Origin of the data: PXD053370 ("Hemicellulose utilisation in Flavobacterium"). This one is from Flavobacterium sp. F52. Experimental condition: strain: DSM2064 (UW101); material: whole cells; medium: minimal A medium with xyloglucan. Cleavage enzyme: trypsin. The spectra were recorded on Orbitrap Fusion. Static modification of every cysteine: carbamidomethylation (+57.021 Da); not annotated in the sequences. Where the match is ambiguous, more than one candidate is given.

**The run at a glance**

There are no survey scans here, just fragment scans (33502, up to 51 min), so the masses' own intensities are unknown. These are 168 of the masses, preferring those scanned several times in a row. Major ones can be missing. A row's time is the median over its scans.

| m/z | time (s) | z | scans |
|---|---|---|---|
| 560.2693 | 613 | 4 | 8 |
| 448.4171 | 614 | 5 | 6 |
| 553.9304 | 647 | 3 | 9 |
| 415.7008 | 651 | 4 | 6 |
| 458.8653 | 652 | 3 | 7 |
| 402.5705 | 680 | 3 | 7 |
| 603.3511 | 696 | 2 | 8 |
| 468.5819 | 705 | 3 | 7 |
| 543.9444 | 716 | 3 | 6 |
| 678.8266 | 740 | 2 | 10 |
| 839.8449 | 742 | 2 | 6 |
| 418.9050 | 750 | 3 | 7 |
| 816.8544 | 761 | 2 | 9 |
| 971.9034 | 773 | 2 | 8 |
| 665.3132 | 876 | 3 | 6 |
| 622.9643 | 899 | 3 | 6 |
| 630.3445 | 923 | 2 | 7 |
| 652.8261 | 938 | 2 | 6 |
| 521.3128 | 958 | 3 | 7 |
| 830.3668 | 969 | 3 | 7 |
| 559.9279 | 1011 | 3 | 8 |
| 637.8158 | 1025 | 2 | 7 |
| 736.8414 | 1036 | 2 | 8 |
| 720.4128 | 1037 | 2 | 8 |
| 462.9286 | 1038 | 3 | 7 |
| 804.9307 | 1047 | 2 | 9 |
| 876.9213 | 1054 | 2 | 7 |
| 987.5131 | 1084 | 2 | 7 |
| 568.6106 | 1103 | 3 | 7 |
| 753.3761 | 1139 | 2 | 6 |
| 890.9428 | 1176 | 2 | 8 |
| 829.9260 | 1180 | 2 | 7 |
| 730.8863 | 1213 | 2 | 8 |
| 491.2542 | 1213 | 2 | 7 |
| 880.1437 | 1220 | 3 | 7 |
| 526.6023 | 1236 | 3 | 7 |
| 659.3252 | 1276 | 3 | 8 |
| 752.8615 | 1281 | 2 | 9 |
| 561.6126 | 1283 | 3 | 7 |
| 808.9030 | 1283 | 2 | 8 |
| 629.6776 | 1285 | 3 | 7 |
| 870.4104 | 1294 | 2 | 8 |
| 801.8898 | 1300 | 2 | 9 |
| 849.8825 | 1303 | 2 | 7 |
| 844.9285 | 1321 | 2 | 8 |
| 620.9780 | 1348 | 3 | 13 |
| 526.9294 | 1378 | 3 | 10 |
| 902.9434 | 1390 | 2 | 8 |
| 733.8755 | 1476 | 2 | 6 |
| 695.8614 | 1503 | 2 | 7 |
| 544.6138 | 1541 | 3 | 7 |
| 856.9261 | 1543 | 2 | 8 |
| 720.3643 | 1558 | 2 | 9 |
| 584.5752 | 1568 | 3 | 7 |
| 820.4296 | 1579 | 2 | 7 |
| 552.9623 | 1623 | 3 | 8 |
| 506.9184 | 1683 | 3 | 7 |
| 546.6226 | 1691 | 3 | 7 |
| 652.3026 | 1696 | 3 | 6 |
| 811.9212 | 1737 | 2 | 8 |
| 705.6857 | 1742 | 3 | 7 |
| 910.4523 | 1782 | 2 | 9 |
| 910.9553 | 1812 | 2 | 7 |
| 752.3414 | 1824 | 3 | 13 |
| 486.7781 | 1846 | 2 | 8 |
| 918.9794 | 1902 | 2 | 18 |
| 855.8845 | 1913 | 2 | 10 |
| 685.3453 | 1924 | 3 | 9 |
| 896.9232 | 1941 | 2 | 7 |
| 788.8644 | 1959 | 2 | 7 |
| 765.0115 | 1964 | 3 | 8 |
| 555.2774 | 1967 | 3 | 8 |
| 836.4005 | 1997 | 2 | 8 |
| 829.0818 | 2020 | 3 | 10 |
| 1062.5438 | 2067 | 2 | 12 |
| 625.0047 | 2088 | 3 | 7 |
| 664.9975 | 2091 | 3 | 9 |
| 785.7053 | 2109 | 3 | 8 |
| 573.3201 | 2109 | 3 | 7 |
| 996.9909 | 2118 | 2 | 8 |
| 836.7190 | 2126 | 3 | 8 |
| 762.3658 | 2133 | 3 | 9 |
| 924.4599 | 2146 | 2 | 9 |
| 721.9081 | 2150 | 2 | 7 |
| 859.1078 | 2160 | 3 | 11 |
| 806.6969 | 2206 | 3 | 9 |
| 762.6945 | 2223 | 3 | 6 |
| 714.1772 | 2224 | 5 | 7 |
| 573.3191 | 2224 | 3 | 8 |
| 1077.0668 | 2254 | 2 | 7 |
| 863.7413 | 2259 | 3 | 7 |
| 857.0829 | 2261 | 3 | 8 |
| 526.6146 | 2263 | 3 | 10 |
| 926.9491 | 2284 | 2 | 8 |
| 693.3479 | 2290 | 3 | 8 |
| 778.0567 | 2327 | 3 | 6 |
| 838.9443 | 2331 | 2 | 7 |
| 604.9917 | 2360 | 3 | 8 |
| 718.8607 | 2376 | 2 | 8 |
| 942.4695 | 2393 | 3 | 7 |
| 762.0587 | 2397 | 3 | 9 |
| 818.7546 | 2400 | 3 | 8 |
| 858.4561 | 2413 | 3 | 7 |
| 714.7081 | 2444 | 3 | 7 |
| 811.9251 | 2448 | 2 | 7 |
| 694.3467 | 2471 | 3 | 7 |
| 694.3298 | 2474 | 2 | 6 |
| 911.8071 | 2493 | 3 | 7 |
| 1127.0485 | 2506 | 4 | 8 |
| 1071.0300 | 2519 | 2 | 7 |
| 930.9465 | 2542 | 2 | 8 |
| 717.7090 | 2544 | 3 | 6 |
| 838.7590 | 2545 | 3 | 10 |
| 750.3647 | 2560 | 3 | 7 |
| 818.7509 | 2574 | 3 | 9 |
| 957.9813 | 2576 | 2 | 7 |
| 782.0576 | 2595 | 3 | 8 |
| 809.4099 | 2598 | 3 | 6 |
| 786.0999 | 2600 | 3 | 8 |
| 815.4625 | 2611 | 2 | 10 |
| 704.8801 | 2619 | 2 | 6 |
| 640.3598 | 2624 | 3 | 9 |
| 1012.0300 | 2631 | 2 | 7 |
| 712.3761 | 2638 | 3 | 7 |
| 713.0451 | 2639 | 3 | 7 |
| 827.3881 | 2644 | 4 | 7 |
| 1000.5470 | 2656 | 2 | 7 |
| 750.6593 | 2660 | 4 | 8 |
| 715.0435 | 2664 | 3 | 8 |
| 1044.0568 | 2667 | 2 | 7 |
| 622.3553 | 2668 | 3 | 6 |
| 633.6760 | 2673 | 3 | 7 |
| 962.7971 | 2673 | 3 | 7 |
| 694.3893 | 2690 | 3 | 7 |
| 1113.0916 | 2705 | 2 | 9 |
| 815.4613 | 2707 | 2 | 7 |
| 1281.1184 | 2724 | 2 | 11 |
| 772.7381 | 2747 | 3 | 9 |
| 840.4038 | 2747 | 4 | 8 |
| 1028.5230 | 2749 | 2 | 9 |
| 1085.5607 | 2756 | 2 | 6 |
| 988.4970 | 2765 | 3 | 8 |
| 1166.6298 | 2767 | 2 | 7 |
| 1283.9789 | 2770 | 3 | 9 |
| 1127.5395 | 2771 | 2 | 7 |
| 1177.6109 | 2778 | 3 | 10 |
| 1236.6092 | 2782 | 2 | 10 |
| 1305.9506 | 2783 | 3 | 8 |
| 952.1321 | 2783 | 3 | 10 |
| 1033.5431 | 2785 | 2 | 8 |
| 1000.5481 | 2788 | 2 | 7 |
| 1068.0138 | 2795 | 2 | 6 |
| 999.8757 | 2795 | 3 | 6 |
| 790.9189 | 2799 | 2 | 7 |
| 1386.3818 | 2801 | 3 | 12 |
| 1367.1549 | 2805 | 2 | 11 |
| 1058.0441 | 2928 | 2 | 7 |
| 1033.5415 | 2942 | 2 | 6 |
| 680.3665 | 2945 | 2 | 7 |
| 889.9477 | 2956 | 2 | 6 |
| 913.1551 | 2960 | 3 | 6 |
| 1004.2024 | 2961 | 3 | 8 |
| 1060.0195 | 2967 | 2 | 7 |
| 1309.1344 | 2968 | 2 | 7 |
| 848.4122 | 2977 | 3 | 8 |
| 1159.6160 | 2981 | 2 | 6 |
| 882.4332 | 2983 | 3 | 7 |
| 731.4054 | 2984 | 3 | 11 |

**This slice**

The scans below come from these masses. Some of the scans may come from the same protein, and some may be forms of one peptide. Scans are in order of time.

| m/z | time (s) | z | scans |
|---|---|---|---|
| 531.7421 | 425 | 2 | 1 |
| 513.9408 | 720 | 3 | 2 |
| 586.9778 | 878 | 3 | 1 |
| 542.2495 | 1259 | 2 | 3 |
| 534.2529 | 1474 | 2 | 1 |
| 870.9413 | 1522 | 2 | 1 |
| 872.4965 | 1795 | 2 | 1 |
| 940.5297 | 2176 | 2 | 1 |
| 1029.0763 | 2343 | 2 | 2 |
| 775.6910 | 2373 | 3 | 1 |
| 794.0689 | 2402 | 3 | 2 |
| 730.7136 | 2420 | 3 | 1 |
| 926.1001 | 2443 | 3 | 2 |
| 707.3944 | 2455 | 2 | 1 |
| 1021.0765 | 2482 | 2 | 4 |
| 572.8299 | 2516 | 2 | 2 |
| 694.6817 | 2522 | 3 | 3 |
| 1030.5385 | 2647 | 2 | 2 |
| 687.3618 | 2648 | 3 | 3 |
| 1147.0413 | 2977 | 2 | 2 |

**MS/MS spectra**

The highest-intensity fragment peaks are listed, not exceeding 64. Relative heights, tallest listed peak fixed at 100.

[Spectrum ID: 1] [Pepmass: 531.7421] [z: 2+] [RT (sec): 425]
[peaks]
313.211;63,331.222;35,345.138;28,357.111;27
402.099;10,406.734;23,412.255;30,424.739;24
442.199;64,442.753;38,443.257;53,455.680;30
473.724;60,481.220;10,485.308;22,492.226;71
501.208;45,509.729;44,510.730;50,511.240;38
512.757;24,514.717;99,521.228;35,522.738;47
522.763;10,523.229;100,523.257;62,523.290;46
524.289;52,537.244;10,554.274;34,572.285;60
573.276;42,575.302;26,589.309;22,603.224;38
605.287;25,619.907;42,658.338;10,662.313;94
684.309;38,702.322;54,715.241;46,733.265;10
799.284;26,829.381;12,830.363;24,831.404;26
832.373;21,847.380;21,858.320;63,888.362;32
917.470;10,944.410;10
Fragment assignments: 331.222 is y2, 589.309 is y4, 847.380 is y6, 481.220 is y7^2, 345.138 is b3, 603.224 is b5, 888.362 is b7, 313.211 is y2-18, 572.285 is y4-17, 829.381 is y6-18, 830.363 is y6-17, 944.410 is y7-17, 715.241 is b6-17, 522.738 is p-18^2, 523.229 is p-17^2
Top hit: TNEEEERR, probability 0.99

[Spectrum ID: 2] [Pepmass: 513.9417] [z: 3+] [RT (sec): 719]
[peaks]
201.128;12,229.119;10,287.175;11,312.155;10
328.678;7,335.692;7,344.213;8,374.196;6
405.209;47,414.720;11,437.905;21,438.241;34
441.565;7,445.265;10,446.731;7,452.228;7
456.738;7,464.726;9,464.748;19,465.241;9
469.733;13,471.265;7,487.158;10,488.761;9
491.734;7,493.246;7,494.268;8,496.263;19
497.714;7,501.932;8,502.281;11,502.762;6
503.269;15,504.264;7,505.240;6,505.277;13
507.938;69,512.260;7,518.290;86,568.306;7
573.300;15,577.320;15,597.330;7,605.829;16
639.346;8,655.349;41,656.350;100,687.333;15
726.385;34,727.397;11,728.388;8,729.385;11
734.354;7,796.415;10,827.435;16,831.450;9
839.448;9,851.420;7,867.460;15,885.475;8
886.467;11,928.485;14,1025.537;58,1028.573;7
Fragment assignments: 405.209 is y3, 518.290 is y4, 655.349 is y5, 726.385 is y6, 827.435 is y7, 928.485 is y8, 464.748 is y8^2, 1025.537 is y9, 577.320 is y10^2, 605.829 is y11^2, 656.350 is y12^2, 437.905 is y12^3, 229.119 is b2, 885.475 is b9, 568.306 is b11^2, 504.264 is y9-18^2, 312.155 is b3-18, 796.415 is b8-18, 867.460 is b9-18, 502.762 is b10-18^2, 507.938 is p-18^3
Top hit: EVTGKPTTAHITER, probability 0.99
Protein: Helix-turn-helix domain-containing protein (NU08_1955, A0A444VZU1, Flavobacterium anhuiense)

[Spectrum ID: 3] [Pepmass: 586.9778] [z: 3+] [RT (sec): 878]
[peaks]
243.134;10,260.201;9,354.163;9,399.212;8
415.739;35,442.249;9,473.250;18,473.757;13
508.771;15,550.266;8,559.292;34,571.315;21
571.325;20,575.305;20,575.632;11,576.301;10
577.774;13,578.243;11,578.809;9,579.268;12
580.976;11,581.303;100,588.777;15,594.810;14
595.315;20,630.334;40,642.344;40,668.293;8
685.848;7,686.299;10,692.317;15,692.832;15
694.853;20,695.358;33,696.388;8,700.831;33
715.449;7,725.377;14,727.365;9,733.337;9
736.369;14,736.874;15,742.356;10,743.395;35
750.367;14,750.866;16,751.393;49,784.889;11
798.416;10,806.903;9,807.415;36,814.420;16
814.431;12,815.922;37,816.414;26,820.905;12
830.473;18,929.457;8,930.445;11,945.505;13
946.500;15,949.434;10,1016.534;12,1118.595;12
Fragment assignments: 260.201 is y2, 715.449 is y6, 830.473 is y7, 415.739 is y7^2, 945.505 is y8, 473.250 is y8^2, 1016.534 is y9, 508.771 is y9^2, 559.292 is y10^2, 594.810 is y11^2, 630.334 is y12^2, 694.853 is y13^2, 751.393 is y14^2, 815.922 is y15^2, 571.315 is b5, 642.344 is b6, 743.395 is b7, 814.431 is b8, 929.457 is b9, 700.831 is b13^2, 750.367 is b14^2, 806.903 is b15^2, 685.848 is y13-18^2, 807.415 is y15-17^2, 725.377 is b7-18, 399.212 is b8-17^2, 692.317 is b13-17^2, 580.976 is p-18^3, 581.303 is p-17^3, 243.134 is int(EI), 595.315 is y11^2 13C, 695.358 is y13^2 13C, 750.866 is b14^2 13C, 946.500 is y8 13C
Top hit: KEIEAATADDKNNVLK, probability 0.99
Protein: Glycine dehydrogenase (decarboxylating) (gcvP, A0A444VWM7, Flavobacterium anhuiense)

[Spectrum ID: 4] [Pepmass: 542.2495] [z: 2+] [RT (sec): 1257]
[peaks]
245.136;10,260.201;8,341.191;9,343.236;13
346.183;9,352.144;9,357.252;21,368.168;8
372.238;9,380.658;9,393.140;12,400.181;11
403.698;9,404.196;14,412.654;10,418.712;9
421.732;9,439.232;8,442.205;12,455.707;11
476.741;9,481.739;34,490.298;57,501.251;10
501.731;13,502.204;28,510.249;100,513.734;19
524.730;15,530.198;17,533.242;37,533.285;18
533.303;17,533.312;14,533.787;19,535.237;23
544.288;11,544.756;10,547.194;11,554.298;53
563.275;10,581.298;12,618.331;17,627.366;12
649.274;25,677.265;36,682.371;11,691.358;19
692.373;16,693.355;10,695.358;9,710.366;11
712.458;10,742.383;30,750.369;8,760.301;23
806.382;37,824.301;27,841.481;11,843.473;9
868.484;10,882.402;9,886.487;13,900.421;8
Fragment assignments: 554.298 is y4, 691.358 is y5, 346.183 is y5^2, 806.382 is y6, 403.698 is y6^2, 513.734 is y8^2, 393.140 is b4, 530.198 is b5, 677.265 is b6, 824.301 is b7, 412.654 is b7^2, 490.298 is y4-64, 742.383 is y6-64, 481.739 is y8-64^2, 760.301 is b7-64, 502.204 is a5, 649.274 is a6, 510.249 is p-64^2, 533.242 is p-18^2, 547.194 is int(DHFM(+15.99))
Top hit: GGYDHFM(+15.99)LK, probability 0.99
Protein: Glutamine--fructose-6-phosphate aminotransferase [isomerizing] (glmS, A0AAC9GI14, Flavobacterium anhuiense)

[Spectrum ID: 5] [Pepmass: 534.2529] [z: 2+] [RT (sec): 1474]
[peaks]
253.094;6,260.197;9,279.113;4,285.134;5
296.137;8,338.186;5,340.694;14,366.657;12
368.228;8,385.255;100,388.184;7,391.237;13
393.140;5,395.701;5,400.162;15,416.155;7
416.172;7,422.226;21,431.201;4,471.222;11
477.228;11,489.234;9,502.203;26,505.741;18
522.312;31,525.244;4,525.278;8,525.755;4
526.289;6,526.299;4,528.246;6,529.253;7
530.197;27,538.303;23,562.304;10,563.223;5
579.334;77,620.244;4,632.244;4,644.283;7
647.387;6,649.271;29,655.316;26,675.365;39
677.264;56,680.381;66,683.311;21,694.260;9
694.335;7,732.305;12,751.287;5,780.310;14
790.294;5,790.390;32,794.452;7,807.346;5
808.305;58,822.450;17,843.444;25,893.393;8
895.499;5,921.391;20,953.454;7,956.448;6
Relative to scan 4, the neutral mass is about 15.99 Da lighter. The peaks in common include that scan's b4, b5 and b6. Shifted by that mass, divided by the ion's charge: that scan's b7 to 808.305, y4 to 538.303, y5 to 675.365, y5^2 to 338.186, y6 to 790.390.
Fragment assignments: 260.197 is y2, 391.237 is y3, 538.303 is y4, 675.365 is y5, 338.186 is y5^2, 790.390 is y6, 395.701 is y6^2, 953.454 is y7, 477.228 is y7^2, 505.741 is y8^2, 393.140 is b4, 530.197 is b5, 677.264 is b6, 808.305 is b7, 921.391 is b8, 790.294 is b7-18, 502.203 is a5, 649.271 is a6, 780.310 is a7, 893.393 is a8, 525.244 is p-18^2, 400.162 is int(DHF), 416.155 is int(YDH), 416.172 is int(HFM), 563.223 is int(YDHF)
Top hit: GGYDHFMLK, probability 0.99
Protein: Glutamine--fructose-6-phosphate aminotransferase [isomerizing] (glmS, A0AAC9GI14, Flavobacterium anhuiense)

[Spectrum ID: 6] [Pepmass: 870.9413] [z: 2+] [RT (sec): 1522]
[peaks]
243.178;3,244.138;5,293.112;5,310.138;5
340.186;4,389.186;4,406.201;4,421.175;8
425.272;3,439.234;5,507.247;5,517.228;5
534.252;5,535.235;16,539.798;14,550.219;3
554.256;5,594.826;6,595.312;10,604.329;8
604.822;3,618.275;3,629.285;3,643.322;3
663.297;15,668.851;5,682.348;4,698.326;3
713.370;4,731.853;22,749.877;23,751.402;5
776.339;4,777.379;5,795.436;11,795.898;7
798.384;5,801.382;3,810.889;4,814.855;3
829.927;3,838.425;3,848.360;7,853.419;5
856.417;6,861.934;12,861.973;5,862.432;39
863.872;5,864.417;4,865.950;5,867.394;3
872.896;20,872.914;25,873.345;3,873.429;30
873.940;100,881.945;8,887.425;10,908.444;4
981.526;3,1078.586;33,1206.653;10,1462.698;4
Fragment assignments: 439.234 is y3, 554.256 is y4, 682.348 is y5, 795.436 is y6, 981.526 is y8, 1078.586 is y9, 539.798 is y9^2, 1206.653 is y10, 749.877 is y12^2, 406.201 is b3, 535.235 is b4, 663.297 is b5, 594.826 is y10-18^2, 595.312 is y10-17^2, 517.228 is b4-18, 643.322 is b11-17^2, 507.247 is a4, 861.934 is p-18^2, 862.432 is p-17^2, 534.252 is int(IYEQ)
Top hit: EIYEQPSVIKDTYR, probability 0.99
Protein: Glutamine--fructose-6-phosphate aminotransferase [isomerizing] (glmS, A0AAC9GI14, Flavobacterium anhuiense)

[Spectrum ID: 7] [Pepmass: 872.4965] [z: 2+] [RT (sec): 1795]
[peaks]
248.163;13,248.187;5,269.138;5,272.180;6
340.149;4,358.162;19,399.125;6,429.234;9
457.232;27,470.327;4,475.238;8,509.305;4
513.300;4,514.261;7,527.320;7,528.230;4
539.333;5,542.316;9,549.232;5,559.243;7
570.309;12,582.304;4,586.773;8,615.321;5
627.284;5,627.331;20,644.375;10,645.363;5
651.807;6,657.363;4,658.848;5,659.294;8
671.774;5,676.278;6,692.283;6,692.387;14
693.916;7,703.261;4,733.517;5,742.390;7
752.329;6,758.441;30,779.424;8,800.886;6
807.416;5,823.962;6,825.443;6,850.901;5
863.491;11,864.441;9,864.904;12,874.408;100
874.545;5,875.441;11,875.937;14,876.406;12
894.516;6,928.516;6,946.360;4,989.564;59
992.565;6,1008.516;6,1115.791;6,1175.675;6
Fragment assignments: 248.163 is y2, 692.387 is y6, 779.424 is y7, 989.564 is y9, 644.375 is y12^2, 693.916 is y13^2, 758.441 is y14^2, 358.162 is b3, 457.232 is b4, 570.309 is b5, 627.331 is b6, 340.149 is b3-18, 429.234 is a4, 542.316 is a5, 863.491 is p-18^2
Top hit: VEEVIGKPLSPYAITK, probability 0.99

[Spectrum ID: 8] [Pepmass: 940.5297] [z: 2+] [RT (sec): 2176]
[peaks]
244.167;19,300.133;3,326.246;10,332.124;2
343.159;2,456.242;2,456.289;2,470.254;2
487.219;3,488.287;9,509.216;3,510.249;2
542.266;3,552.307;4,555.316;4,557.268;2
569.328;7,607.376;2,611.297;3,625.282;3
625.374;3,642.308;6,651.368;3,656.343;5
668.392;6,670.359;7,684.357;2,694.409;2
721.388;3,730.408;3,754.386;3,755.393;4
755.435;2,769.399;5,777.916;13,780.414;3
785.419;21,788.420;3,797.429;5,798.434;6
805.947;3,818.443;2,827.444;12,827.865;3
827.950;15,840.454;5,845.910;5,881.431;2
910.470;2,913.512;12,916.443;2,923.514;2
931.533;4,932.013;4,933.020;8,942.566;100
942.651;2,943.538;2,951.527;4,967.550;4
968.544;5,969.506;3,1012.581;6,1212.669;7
Fragment assignments: 244.167 is y2, 785.419 is y7, 913.512 is y8, 1012.581 is y9, 1212.669 is y11, 777.916 is y14^2, 827.444 is y15^2, 326.246 is b3, 569.328 is b5, 668.392 is b6, 797.429 is b7, 967.550 is b9, 670.359 is y6-18, 769.399 is y14-17^2, 818.443 is y15-18^2, 552.307 is b5-17, 651.368 is b6-17, 780.414 is b7-17, 931.533 is p-18^2, 932.013 is p-17^2, 332.124 is int(MAE), 343.159 is int(VNE), 456.242 is int(IVNE), 542.266 is int(PMAEL), 827.950 is y15^2 13C, 968.544 is b9 13C
Top hit: LIVNEVEAVKPMAELPK, probability 0.99
Protein: L-arabinose isomerase (araA, A0A444W2N1, Flavobacterium anhuiense)

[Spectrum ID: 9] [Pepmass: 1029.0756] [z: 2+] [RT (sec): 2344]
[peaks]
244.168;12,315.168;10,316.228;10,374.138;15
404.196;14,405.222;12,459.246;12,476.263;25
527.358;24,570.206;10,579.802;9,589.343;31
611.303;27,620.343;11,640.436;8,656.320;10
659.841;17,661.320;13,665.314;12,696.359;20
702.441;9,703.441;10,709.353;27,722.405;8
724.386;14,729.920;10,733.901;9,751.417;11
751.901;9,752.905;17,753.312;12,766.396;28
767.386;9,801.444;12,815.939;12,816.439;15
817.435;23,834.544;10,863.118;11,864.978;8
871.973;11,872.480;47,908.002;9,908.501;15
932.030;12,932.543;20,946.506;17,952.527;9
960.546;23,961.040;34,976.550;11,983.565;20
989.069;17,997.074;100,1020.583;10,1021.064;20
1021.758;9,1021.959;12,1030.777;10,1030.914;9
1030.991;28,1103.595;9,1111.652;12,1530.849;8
Fragment assignments: 244.168 is y2, 527.358 is y5, 640.436 is y6, 1111.652 is y10, 932.030 is y17^2, 960.546 is y18^2, 405.222 is b4, 476.263 is b5, 589.343 is b6, 702.441 is b7, 946.506 is b9, 611.303 is b11^2, 709.353 is b13^2, 871.973 is b16^2, 997.074 is p-64^2, 1020.583 is p-17^2, 961.040 is y18^2 13C
Top hit: HGPIALIDEQM(+15.99)PVIVIAPK, probability 0.99
Protein: a variant or close relative of Glutamine--fructose-6-phosphate aminotransferase [isomerizing] (glmS, A0AAC9GI14, Flavobacterium anhuiense)

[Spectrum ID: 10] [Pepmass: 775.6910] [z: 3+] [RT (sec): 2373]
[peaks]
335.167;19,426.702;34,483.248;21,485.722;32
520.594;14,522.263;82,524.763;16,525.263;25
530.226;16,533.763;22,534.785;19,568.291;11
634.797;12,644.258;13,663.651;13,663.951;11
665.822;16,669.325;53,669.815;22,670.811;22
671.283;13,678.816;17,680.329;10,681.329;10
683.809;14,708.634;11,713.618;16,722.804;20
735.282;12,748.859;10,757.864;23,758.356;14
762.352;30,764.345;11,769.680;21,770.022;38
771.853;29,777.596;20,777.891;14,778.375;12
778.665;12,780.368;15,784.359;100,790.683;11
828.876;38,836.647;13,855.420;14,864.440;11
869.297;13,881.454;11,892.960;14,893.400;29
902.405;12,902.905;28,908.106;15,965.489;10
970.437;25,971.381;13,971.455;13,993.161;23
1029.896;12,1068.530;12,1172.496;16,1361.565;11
Fragment assignments: 522.263 is y4, 669.325 is y5, 335.167 is y5^2, 784.359 is y6, 970.437 is y7, 485.722 is y7^2, 1172.496 is y9, 902.905 is y15^2, 426.702 is b8^2, 965.489 is b9, 483.248 is b9^2, 533.763 is b10^2, 634.797 is b12^2, 828.876 is b15^2, 902.405 is b16^2, 524.763 is b10-18^2, 525.263 is b10-17^2, 568.291 is b11-18^2, 669.815 is b13-17^2, 762.352 is b14-18^2, 893.400 is b16-18^2, 769.680 is p-18^3, 770.022 is p-17^3
Top hit: NAPHTLAM(+15.99)LTSDSWDFPYSR, probability 0.99
Protein: Glycine dehydrogenase (decarboxylating) (gcvP, A0A444VWM7, Flavobacterium anhuiense)

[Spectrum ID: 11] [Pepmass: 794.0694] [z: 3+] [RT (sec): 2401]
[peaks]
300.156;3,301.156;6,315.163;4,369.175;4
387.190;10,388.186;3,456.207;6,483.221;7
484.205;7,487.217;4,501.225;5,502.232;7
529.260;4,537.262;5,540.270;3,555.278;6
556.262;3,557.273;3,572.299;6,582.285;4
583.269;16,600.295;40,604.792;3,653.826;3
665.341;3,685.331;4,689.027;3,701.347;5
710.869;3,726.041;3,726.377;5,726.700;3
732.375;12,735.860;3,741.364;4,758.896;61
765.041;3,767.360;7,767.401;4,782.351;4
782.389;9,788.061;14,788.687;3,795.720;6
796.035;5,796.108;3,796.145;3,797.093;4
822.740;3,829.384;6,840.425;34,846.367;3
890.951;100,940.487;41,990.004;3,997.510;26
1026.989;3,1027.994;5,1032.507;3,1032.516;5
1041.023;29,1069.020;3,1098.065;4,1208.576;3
Fragment assignments: 829.384 is y6, 540.270 is y8^2, 653.826 is y11^2, 758.896 is y13^2, 840.425 is y14^2, 890.951 is y15^2, 940.487 is y16^2, 997.510 is y17^2, 1041.023 is y18^2, 300.156 is b3, 387.190 is b4, 501.225 is b5, 600.295 is b6, 701.347 is b7, 1032.516 is y18-17^2, 369.175 is b4-18, 483.221 is b5-18, 484.205 is b5-17, 582.285 is b6-18, 583.269 is b6-17, 710.869 is b14-18^2, 767.401 is b15-18^2, 572.299 is a6, 788.061 is p-18^3, 315.163 is int(LSN)
Top hit: ADLSNVTYPIVAGHITFNEYR, probability 0.90

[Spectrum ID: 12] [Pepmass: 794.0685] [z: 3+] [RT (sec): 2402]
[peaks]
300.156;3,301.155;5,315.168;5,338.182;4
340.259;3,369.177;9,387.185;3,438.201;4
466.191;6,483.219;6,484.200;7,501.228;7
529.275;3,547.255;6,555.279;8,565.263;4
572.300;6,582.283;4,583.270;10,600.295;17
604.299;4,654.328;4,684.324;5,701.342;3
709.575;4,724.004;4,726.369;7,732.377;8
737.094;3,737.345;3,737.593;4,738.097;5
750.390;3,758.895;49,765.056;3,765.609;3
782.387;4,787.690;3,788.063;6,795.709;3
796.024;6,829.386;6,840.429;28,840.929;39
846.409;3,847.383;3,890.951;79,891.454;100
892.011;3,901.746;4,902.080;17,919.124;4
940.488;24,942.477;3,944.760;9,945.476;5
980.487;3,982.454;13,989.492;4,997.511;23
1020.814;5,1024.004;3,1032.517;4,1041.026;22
The same precursor as scan 11 and at about the same time. The peaks in common include scan 11's b7, y6, y13^2, y14^2, y15^2, y16^2, y17^2 and y18^2.
Fragment assignments: 338.182 is y2, 829.386 is y6, 942.477 is y7, 604.299 is y10^2, 758.895 is y13^2, 840.429 is y14^2, 890.951 is y15^2, 940.488 is y16^2, 997.511 is y17^2, 1041.026 is y18^2, 300.156 is b3, 387.185 is b4, 501.228 is b5, 600.295 is b6, 701.342 is b7, 750.390 is y13-17^2, 1032.517 is y18-17^2, 369.177 is b4-18, 483.219 is b5-18, 484.200 is b5-17, 582.283 is b6-18, 583.270 is b6-17, 684.324 is b7-17, 846.409 is b8-18, 847.383 is b8-17, 891.454 is b17-18^2, 572.300 is a6, 788.063 is p-18^3, 315.168 is int(LSN), 840.929 is y14^2 13C
Top hit: ADLSNVTYPIVAGHITFNEYR, probability 0.99

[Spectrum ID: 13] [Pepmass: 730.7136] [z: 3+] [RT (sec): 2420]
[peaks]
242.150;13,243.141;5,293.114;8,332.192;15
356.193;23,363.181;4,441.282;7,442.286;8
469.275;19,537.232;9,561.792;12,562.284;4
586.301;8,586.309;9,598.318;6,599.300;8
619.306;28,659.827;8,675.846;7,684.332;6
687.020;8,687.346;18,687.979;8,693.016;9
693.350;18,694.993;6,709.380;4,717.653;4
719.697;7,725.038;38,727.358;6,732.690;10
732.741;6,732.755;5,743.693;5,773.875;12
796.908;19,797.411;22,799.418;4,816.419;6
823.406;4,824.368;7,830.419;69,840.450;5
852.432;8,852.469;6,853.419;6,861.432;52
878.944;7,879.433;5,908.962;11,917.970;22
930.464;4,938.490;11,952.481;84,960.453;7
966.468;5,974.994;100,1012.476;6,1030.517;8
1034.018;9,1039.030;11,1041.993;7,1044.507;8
Fragment assignments: 332.192 is y3, 562.284 is y5, 824.368 is y7, 952.481 is y8, 561.792 is y10^2, 619.306 is y11^2, 675.846 is y12^2, 796.908 is y14^2, 861.432 is y15^2, 917.970 is y16^2, 974.994 is y17^2, 1039.030 is y18^2, 693.016 is y18^3, 242.150 is b2, 356.193 is b3, 469.275 is b4, 598.318 is b5, 727.358 is b6, 840.450 is b7, 852.432 is y15-18^2, 908.962 is y16-18^2, 966.468 is y17-17^2, 1030.517 is y18-17^2, 823.406 is b7-17, 441.282 is a4, 725.038 is p-17^3, 693.350 is y18^3 13C, 797.411 is y14^2 13C
Top hit: IQNIEELLN(+0.98)GIKDFTEGQK, probability 0.98

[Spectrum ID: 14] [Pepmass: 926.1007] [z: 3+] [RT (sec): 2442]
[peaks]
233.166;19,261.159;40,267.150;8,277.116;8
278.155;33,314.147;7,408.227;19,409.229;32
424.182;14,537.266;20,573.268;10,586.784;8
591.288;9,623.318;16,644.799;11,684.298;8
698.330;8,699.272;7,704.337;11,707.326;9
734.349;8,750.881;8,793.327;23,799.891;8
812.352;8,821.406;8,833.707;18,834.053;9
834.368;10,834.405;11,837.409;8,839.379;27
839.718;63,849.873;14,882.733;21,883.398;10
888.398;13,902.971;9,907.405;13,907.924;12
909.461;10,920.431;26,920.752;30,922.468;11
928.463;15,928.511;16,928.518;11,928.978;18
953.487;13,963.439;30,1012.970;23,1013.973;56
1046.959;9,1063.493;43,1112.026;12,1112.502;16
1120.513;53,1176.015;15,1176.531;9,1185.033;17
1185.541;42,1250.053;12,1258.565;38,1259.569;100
Fragment assignments: 278.155 is y2, 684.298 is y5, 812.352 is y6, 793.327 is y12^2, 849.873 is y13^2, 963.439 is y15^2, 1012.970 is y16^2, 1063.493 is y17^2, 1120.513 is y18^2, 1185.033 is y19^2, 1258.565 is y20^2, 839.379 is y20^3, 888.398 is y21^3, 261.159 is b2, 408.227 is b3, 537.266 is b4, 1250.053 is b20^2, 1176.015 is y19-18^2, 1176.531 is y19-17^2, 734.349 is b6-18, 834.405 is b7-17, 233.166 is a2, 920.431 is p-17^3, 424.182 is int(FFE), 839.718 is y20^3 13C, 1185.541 is y19^2 13C
Top hit: LFFENTVNLLHTNEEYQQYDMK, probability 0.99

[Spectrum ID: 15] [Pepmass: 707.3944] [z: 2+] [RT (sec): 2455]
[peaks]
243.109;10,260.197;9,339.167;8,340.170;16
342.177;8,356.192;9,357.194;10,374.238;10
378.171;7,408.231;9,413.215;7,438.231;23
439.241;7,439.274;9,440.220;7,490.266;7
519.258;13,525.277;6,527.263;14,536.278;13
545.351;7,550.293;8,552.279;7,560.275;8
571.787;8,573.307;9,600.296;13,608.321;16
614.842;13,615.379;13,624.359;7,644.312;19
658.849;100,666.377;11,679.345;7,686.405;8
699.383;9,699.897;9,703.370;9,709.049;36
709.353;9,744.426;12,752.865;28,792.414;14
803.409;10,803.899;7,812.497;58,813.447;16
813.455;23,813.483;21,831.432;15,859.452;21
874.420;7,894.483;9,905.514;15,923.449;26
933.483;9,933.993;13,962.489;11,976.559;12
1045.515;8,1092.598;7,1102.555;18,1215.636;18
Fragment assignments: 260.197 is y2, 374.238 is y3, 615.379 is y5, 744.426 is y6, 859.452 is y7, 1045.515 is y8, 1102.555 is y9, 1215.636 is y10, 608.321 is y10^2, 894.483 is b8-18
Top hit: VVLGWDELQNLK, probability 0.90
Protein: L-arabinose isomerase (araA, A0A444W2N1, Flavobacterium anhuiense)

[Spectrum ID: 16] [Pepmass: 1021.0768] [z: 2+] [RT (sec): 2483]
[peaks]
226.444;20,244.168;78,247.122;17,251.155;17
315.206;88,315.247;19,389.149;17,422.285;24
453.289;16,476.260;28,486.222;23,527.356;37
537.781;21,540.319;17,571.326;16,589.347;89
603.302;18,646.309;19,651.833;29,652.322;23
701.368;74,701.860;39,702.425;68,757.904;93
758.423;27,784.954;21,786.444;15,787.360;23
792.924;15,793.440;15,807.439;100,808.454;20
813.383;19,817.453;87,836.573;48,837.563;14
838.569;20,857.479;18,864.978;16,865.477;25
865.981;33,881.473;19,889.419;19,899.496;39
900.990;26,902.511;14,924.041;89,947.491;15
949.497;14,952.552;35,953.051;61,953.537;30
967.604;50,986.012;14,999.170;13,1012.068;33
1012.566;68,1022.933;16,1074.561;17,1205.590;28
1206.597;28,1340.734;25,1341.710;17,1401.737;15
Against scan 9, this peptide measures about 16.00 Da lighter. Shared peaks include scan 9's b5, b6, b7, y2 and y5. Moved by the same mass, divided by the ion's charge: scan 9's b11^2 to 603.302, b13^2 to 701.368, y17^2 to 924.041, y18^2 to 952.552.
Fragment assignments: 244.168 is y2, 315.206 is y3, 527.356 is y5, 836.573 is y8, 967.604 is y9, 924.041 is y17^2, 952.552 is y18^2, 476.260 is b5, 589.347 is b6, 702.425 is b7, 817.453 is b8, 1074.561 is b10, 537.781 is b10^2, 1205.590 is b11, 603.302 is b11^2, 651.833 is b12^2, 1401.737 is b13, 701.368 is b13^2, 757.904 is b14^2, 807.439 is b15^2, 899.496 is b17^2, 571.326 is b6-18, 1012.068 is p-18^2, 1012.566 is p-17^2, 389.149 is int(EQM), 486.222 is int(IDEQ), 953.051 is y18^2 13C, 1206.597 is b11 13C
Top hit: HGPIALIDEQMPVIVIAPK, probability 0.99
Protein: a variant or close relative of Glutamine--fructose-6-phosphate aminotransferase [isomerizing] (glmS, A0AAC9GI14, Flavobacterium anhuiense)

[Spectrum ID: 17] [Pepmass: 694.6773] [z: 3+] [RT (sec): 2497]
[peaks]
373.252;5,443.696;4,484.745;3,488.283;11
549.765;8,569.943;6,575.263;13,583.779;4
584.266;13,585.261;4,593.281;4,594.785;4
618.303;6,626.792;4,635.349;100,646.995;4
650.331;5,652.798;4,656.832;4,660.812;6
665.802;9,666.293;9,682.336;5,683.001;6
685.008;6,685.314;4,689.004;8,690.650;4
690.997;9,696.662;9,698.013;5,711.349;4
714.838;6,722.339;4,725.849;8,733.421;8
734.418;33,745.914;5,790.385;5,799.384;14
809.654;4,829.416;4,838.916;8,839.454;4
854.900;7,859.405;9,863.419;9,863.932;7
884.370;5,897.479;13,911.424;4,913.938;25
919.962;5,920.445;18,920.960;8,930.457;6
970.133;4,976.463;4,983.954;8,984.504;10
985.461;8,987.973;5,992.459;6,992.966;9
Fragment assignments: 373.252 is y3, 488.283 is y4, 635.349 is y5, 734.418 is y6, 897.479 is y7, 984.504 is y8, 790.385 is y13^2, 838.916 is y14^2, 920.445 is y15^2, 884.370 is b7, 549.765 is b9^2, 593.281 is b10^2, 976.463 is y16-17^2, 584.266 is b10-18^2, 665.802 is b11-18^2, 666.293 is b11-17^2, 689.004 is p-17^3
Top hit: LEYPHDQ(+0.98)ITSYVFDVVR, probability 0.95
Protein: Band 7 protein (NU08_0602, A0A444W2B4, Flavobacterium anhuiense)

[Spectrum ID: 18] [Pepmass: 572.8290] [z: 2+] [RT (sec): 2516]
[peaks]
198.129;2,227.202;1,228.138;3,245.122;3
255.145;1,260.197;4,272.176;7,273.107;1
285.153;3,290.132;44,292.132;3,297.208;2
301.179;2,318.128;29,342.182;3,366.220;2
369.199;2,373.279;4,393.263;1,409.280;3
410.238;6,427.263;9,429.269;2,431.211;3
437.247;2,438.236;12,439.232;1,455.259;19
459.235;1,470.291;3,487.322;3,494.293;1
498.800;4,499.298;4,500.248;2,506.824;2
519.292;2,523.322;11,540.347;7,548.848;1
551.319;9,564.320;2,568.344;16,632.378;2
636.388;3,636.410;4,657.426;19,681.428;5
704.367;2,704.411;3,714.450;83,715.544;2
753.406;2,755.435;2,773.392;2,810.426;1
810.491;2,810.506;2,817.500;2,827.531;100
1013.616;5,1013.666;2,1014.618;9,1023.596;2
Fragment assignments: 260.197 is y2, 373.279 is y3, 487.322 is y4, 657.426 is y6, 714.450 is y7, 827.531 is y8, 1013.616 is y9, 318.128 is b2, 431.211 is b3, 470.291 is y4-17, 810.506 is y8-17, 498.800 is y9-17^2, 290.132 is a2, 564.320 is p-17^2, 285.153 is int(GLN), 499.298 is y9-17^2 13C
Top hit: MWIGGLNILK, probability 0.99
Protein: L-arabinose isomerase (araA, A0A444W2N1, Flavobacterium anhuiense)

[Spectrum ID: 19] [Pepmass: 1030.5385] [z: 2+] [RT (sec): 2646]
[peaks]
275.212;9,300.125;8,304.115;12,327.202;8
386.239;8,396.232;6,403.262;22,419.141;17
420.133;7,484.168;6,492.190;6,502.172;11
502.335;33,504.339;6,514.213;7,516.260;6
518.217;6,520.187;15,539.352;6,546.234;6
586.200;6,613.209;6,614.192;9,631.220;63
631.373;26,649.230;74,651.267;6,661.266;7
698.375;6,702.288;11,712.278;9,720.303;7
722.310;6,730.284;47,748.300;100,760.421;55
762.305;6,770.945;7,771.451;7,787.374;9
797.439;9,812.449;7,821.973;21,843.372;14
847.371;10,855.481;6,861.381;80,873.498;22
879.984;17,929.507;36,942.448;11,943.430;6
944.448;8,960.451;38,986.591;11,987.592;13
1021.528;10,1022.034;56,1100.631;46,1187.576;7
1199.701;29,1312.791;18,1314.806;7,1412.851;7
Fragment assignments: 275.212 is y2, 403.262 is y3, 502.335 is y4, 631.373 is y5, 760.421 is y6, 873.498 is y7, 986.591 is y8, 1100.631 is y9, 1199.701 is y10, 1312.791 is y11, 770.945 is y13^2, 929.507 is y16^2, 304.115 is b3, 419.141 is b4, 520.187 is b5, 649.230 is b6, 748.300 is b7, 861.381 is b8, 960.451 is b9, 1187.576 is b11, 386.239 is y3-17, 855.481 is y7-18, 502.172 is b5-18, 631.220 is b6-18, 730.284 is b7-18, 843.372 is b8-18, 942.448 is b9-18, 492.190 is a5, 720.303 is a7, 1021.528 is p-18^2, 1022.034 is p-17^2, 327.202 is int(LVN), 771.451 is y13^2 13C, 987.592 is y8 13C
Top hit: SDTDTEVLVNLIEEVQKK, probability 0.99
Protein: Glutamine--fructose-6-phosphate aminotransferase [isomerizing] (glmS, A0AAC9GI14, Flavobacterium anhuiense)

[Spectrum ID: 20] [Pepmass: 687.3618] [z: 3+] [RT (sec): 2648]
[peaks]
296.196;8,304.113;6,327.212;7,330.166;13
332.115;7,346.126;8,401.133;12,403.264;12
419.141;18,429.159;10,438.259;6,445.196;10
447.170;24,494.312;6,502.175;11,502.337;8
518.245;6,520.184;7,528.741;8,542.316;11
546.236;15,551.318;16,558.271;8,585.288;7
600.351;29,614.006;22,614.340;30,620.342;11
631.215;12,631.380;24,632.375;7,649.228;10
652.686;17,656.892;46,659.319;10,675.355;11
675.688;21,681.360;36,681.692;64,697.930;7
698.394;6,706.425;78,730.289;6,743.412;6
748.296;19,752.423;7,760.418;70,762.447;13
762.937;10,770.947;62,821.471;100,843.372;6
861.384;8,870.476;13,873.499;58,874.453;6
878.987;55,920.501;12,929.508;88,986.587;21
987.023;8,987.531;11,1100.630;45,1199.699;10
The same neutral mass as scan 19, in a different charge state and at about the same time. Shared peaks include that scan's y5, y6, y7, y8, y9, y10, y13^2 and y16^2.
Fragment assignments: 403.264 is y3, 502.337 is y4, 631.380 is y5, 760.418 is y6, 873.499 is y7, 986.587 is y8, 1100.630 is y9, 1199.699 is y10, 600.351 is y10^2, 656.892 is y11^2, 706.425 is y12^2, 770.947 is y13^2, 821.471 is y14^2, 878.987 is y15^2, 929.508 is y16^2, 987.023 is y17^2, 304.113 is b3, 419.141 is b4, 520.184 is b5, 649.228 is b6, 748.296 is b7, 861.384 is b8, 870.476 is y15-17^2, 920.501 is y16-18^2, 401.133 is b4-18, 502.175 is b5-18, 631.215 is b6-18, 730.289 is b7-18, 843.372 is b8-18, 681.360 is p-18^3, 681.692 is p-17^3, 330.166 is int(TEV), 346.126 is int(DTE), 447.170 is int(TDTE), 987.531 is y17^2 13C
Top hit: SDTDTEVLVNLIEEVQKK, probability 0.99
Protein: Glutamine--fructose-6-phosphate aminotransferase [isomerizing] (glmS, A0AAC9GI14, Flavobacterium anhuiense)

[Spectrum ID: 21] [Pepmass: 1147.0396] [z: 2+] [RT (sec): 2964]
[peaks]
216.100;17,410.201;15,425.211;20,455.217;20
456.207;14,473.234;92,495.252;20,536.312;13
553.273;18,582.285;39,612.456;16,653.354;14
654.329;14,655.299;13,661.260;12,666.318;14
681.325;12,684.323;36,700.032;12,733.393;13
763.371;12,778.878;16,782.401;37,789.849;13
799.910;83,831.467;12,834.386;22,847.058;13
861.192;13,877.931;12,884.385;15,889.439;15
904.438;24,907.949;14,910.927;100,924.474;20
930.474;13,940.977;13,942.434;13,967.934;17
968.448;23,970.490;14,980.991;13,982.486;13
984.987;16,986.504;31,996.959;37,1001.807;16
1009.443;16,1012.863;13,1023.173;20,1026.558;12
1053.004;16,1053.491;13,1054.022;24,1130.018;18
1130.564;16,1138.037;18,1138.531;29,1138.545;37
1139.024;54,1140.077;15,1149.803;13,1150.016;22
Fragment assignments: 495.252 is y4, 582.285 is y5, 782.401 is y7, 986.504 is y9, 910.927 is y16^2, 967.934 is y17^2, 1053.004 is y19^2, 473.234 is b5, 684.323 is b7, 455.217 is b5-18, 456.207 is b5-17, 553.273 is b6-17, 666.318 is b7-18, 763.371 is b8-18, 1138.037 is p-18^2, 1138.531 is p-17^2, 1138.545 is p-18^2 13C, 1139.024 is p-17^2 13C
Top hit: TSIGNPNPDFTYGFSISANYK, probability 0.90

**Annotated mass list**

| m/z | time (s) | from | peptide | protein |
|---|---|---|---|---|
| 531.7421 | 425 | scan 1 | TNEEEERR | - |
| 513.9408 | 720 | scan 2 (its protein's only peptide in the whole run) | EVTGKPTTAHITER | Helix-turn-helix domain-containing protein (A0A444VZU1) (rests on one peptide) |
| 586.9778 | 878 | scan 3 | KEIEAATADDKNNVLK | gcvP |
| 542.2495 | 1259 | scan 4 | GGYDHFM(+15.99)LK | glmS |
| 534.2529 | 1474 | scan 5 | GGYDHFMLK | glmS |
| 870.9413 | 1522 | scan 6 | EIYEQPSVIKDTYR | glmS |
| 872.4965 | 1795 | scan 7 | VEEVIGKPLSPYAITK | - |
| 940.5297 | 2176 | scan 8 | LIVNEVEAVKPMAELPK | araA |
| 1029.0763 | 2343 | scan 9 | HGPIALIDEQM(+15.99)PVIVIAPK | a variant or close relative of glmS |
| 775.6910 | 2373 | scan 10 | NAPHTLAM(+15.99)LTSDSWDFPYSR | gcvP |
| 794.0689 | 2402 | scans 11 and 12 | ADLSNVTYPIVAGHITFNEYR | - |
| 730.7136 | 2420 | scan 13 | IQNIEELLN(+0.98)GIKDFTEGQK | - |
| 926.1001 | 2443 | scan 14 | LFFENTVNLLHTNEEYQQYDMK | - |
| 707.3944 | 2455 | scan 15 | VVLGWDELQNLK | araA |
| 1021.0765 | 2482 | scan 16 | HGPIALIDEQMPVIVIAPK | a variant or close relative of glmS |
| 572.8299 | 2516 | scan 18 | MWIGGLNILK | araA |
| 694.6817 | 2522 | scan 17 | LEYPHDQ(+0.98)ITSYVFDVVR | Band 7 protein (A0A444W2B4) |
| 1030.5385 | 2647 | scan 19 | SDTDTEVLVNLIEEVQKK | glmS |
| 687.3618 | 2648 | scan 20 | SDTDTEVLVNLIEEVQKK | glmS |
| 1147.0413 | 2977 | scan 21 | TSIGNPNPDFTYGFSISANYK | - |

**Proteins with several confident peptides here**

- Scans 3 and 10: 2 peptides of Glycine dehydrogenase (decarboxylating) (gcvP, A0A444VWM7, Flavobacterium anhuiense). These scans cover residues 870-905 of its 949 residues.
- Scans 4, 5, 6, 9, 16, 19 and 20: 4 peptides of Glutamine--fructose-6-phosphate aminotransferase [isomerizing] (glmS, A0AAC9GI14, Flavobacterium anhuiense) or of its close relatives.
- Scans 8, 15 and 18: 3 peptides of L-arabinose isomerase (araA, A0A444W2N1, Flavobacterium anhuiense). These scans cover residues 110-119, 188-199 and 426-442 of its 524 residues.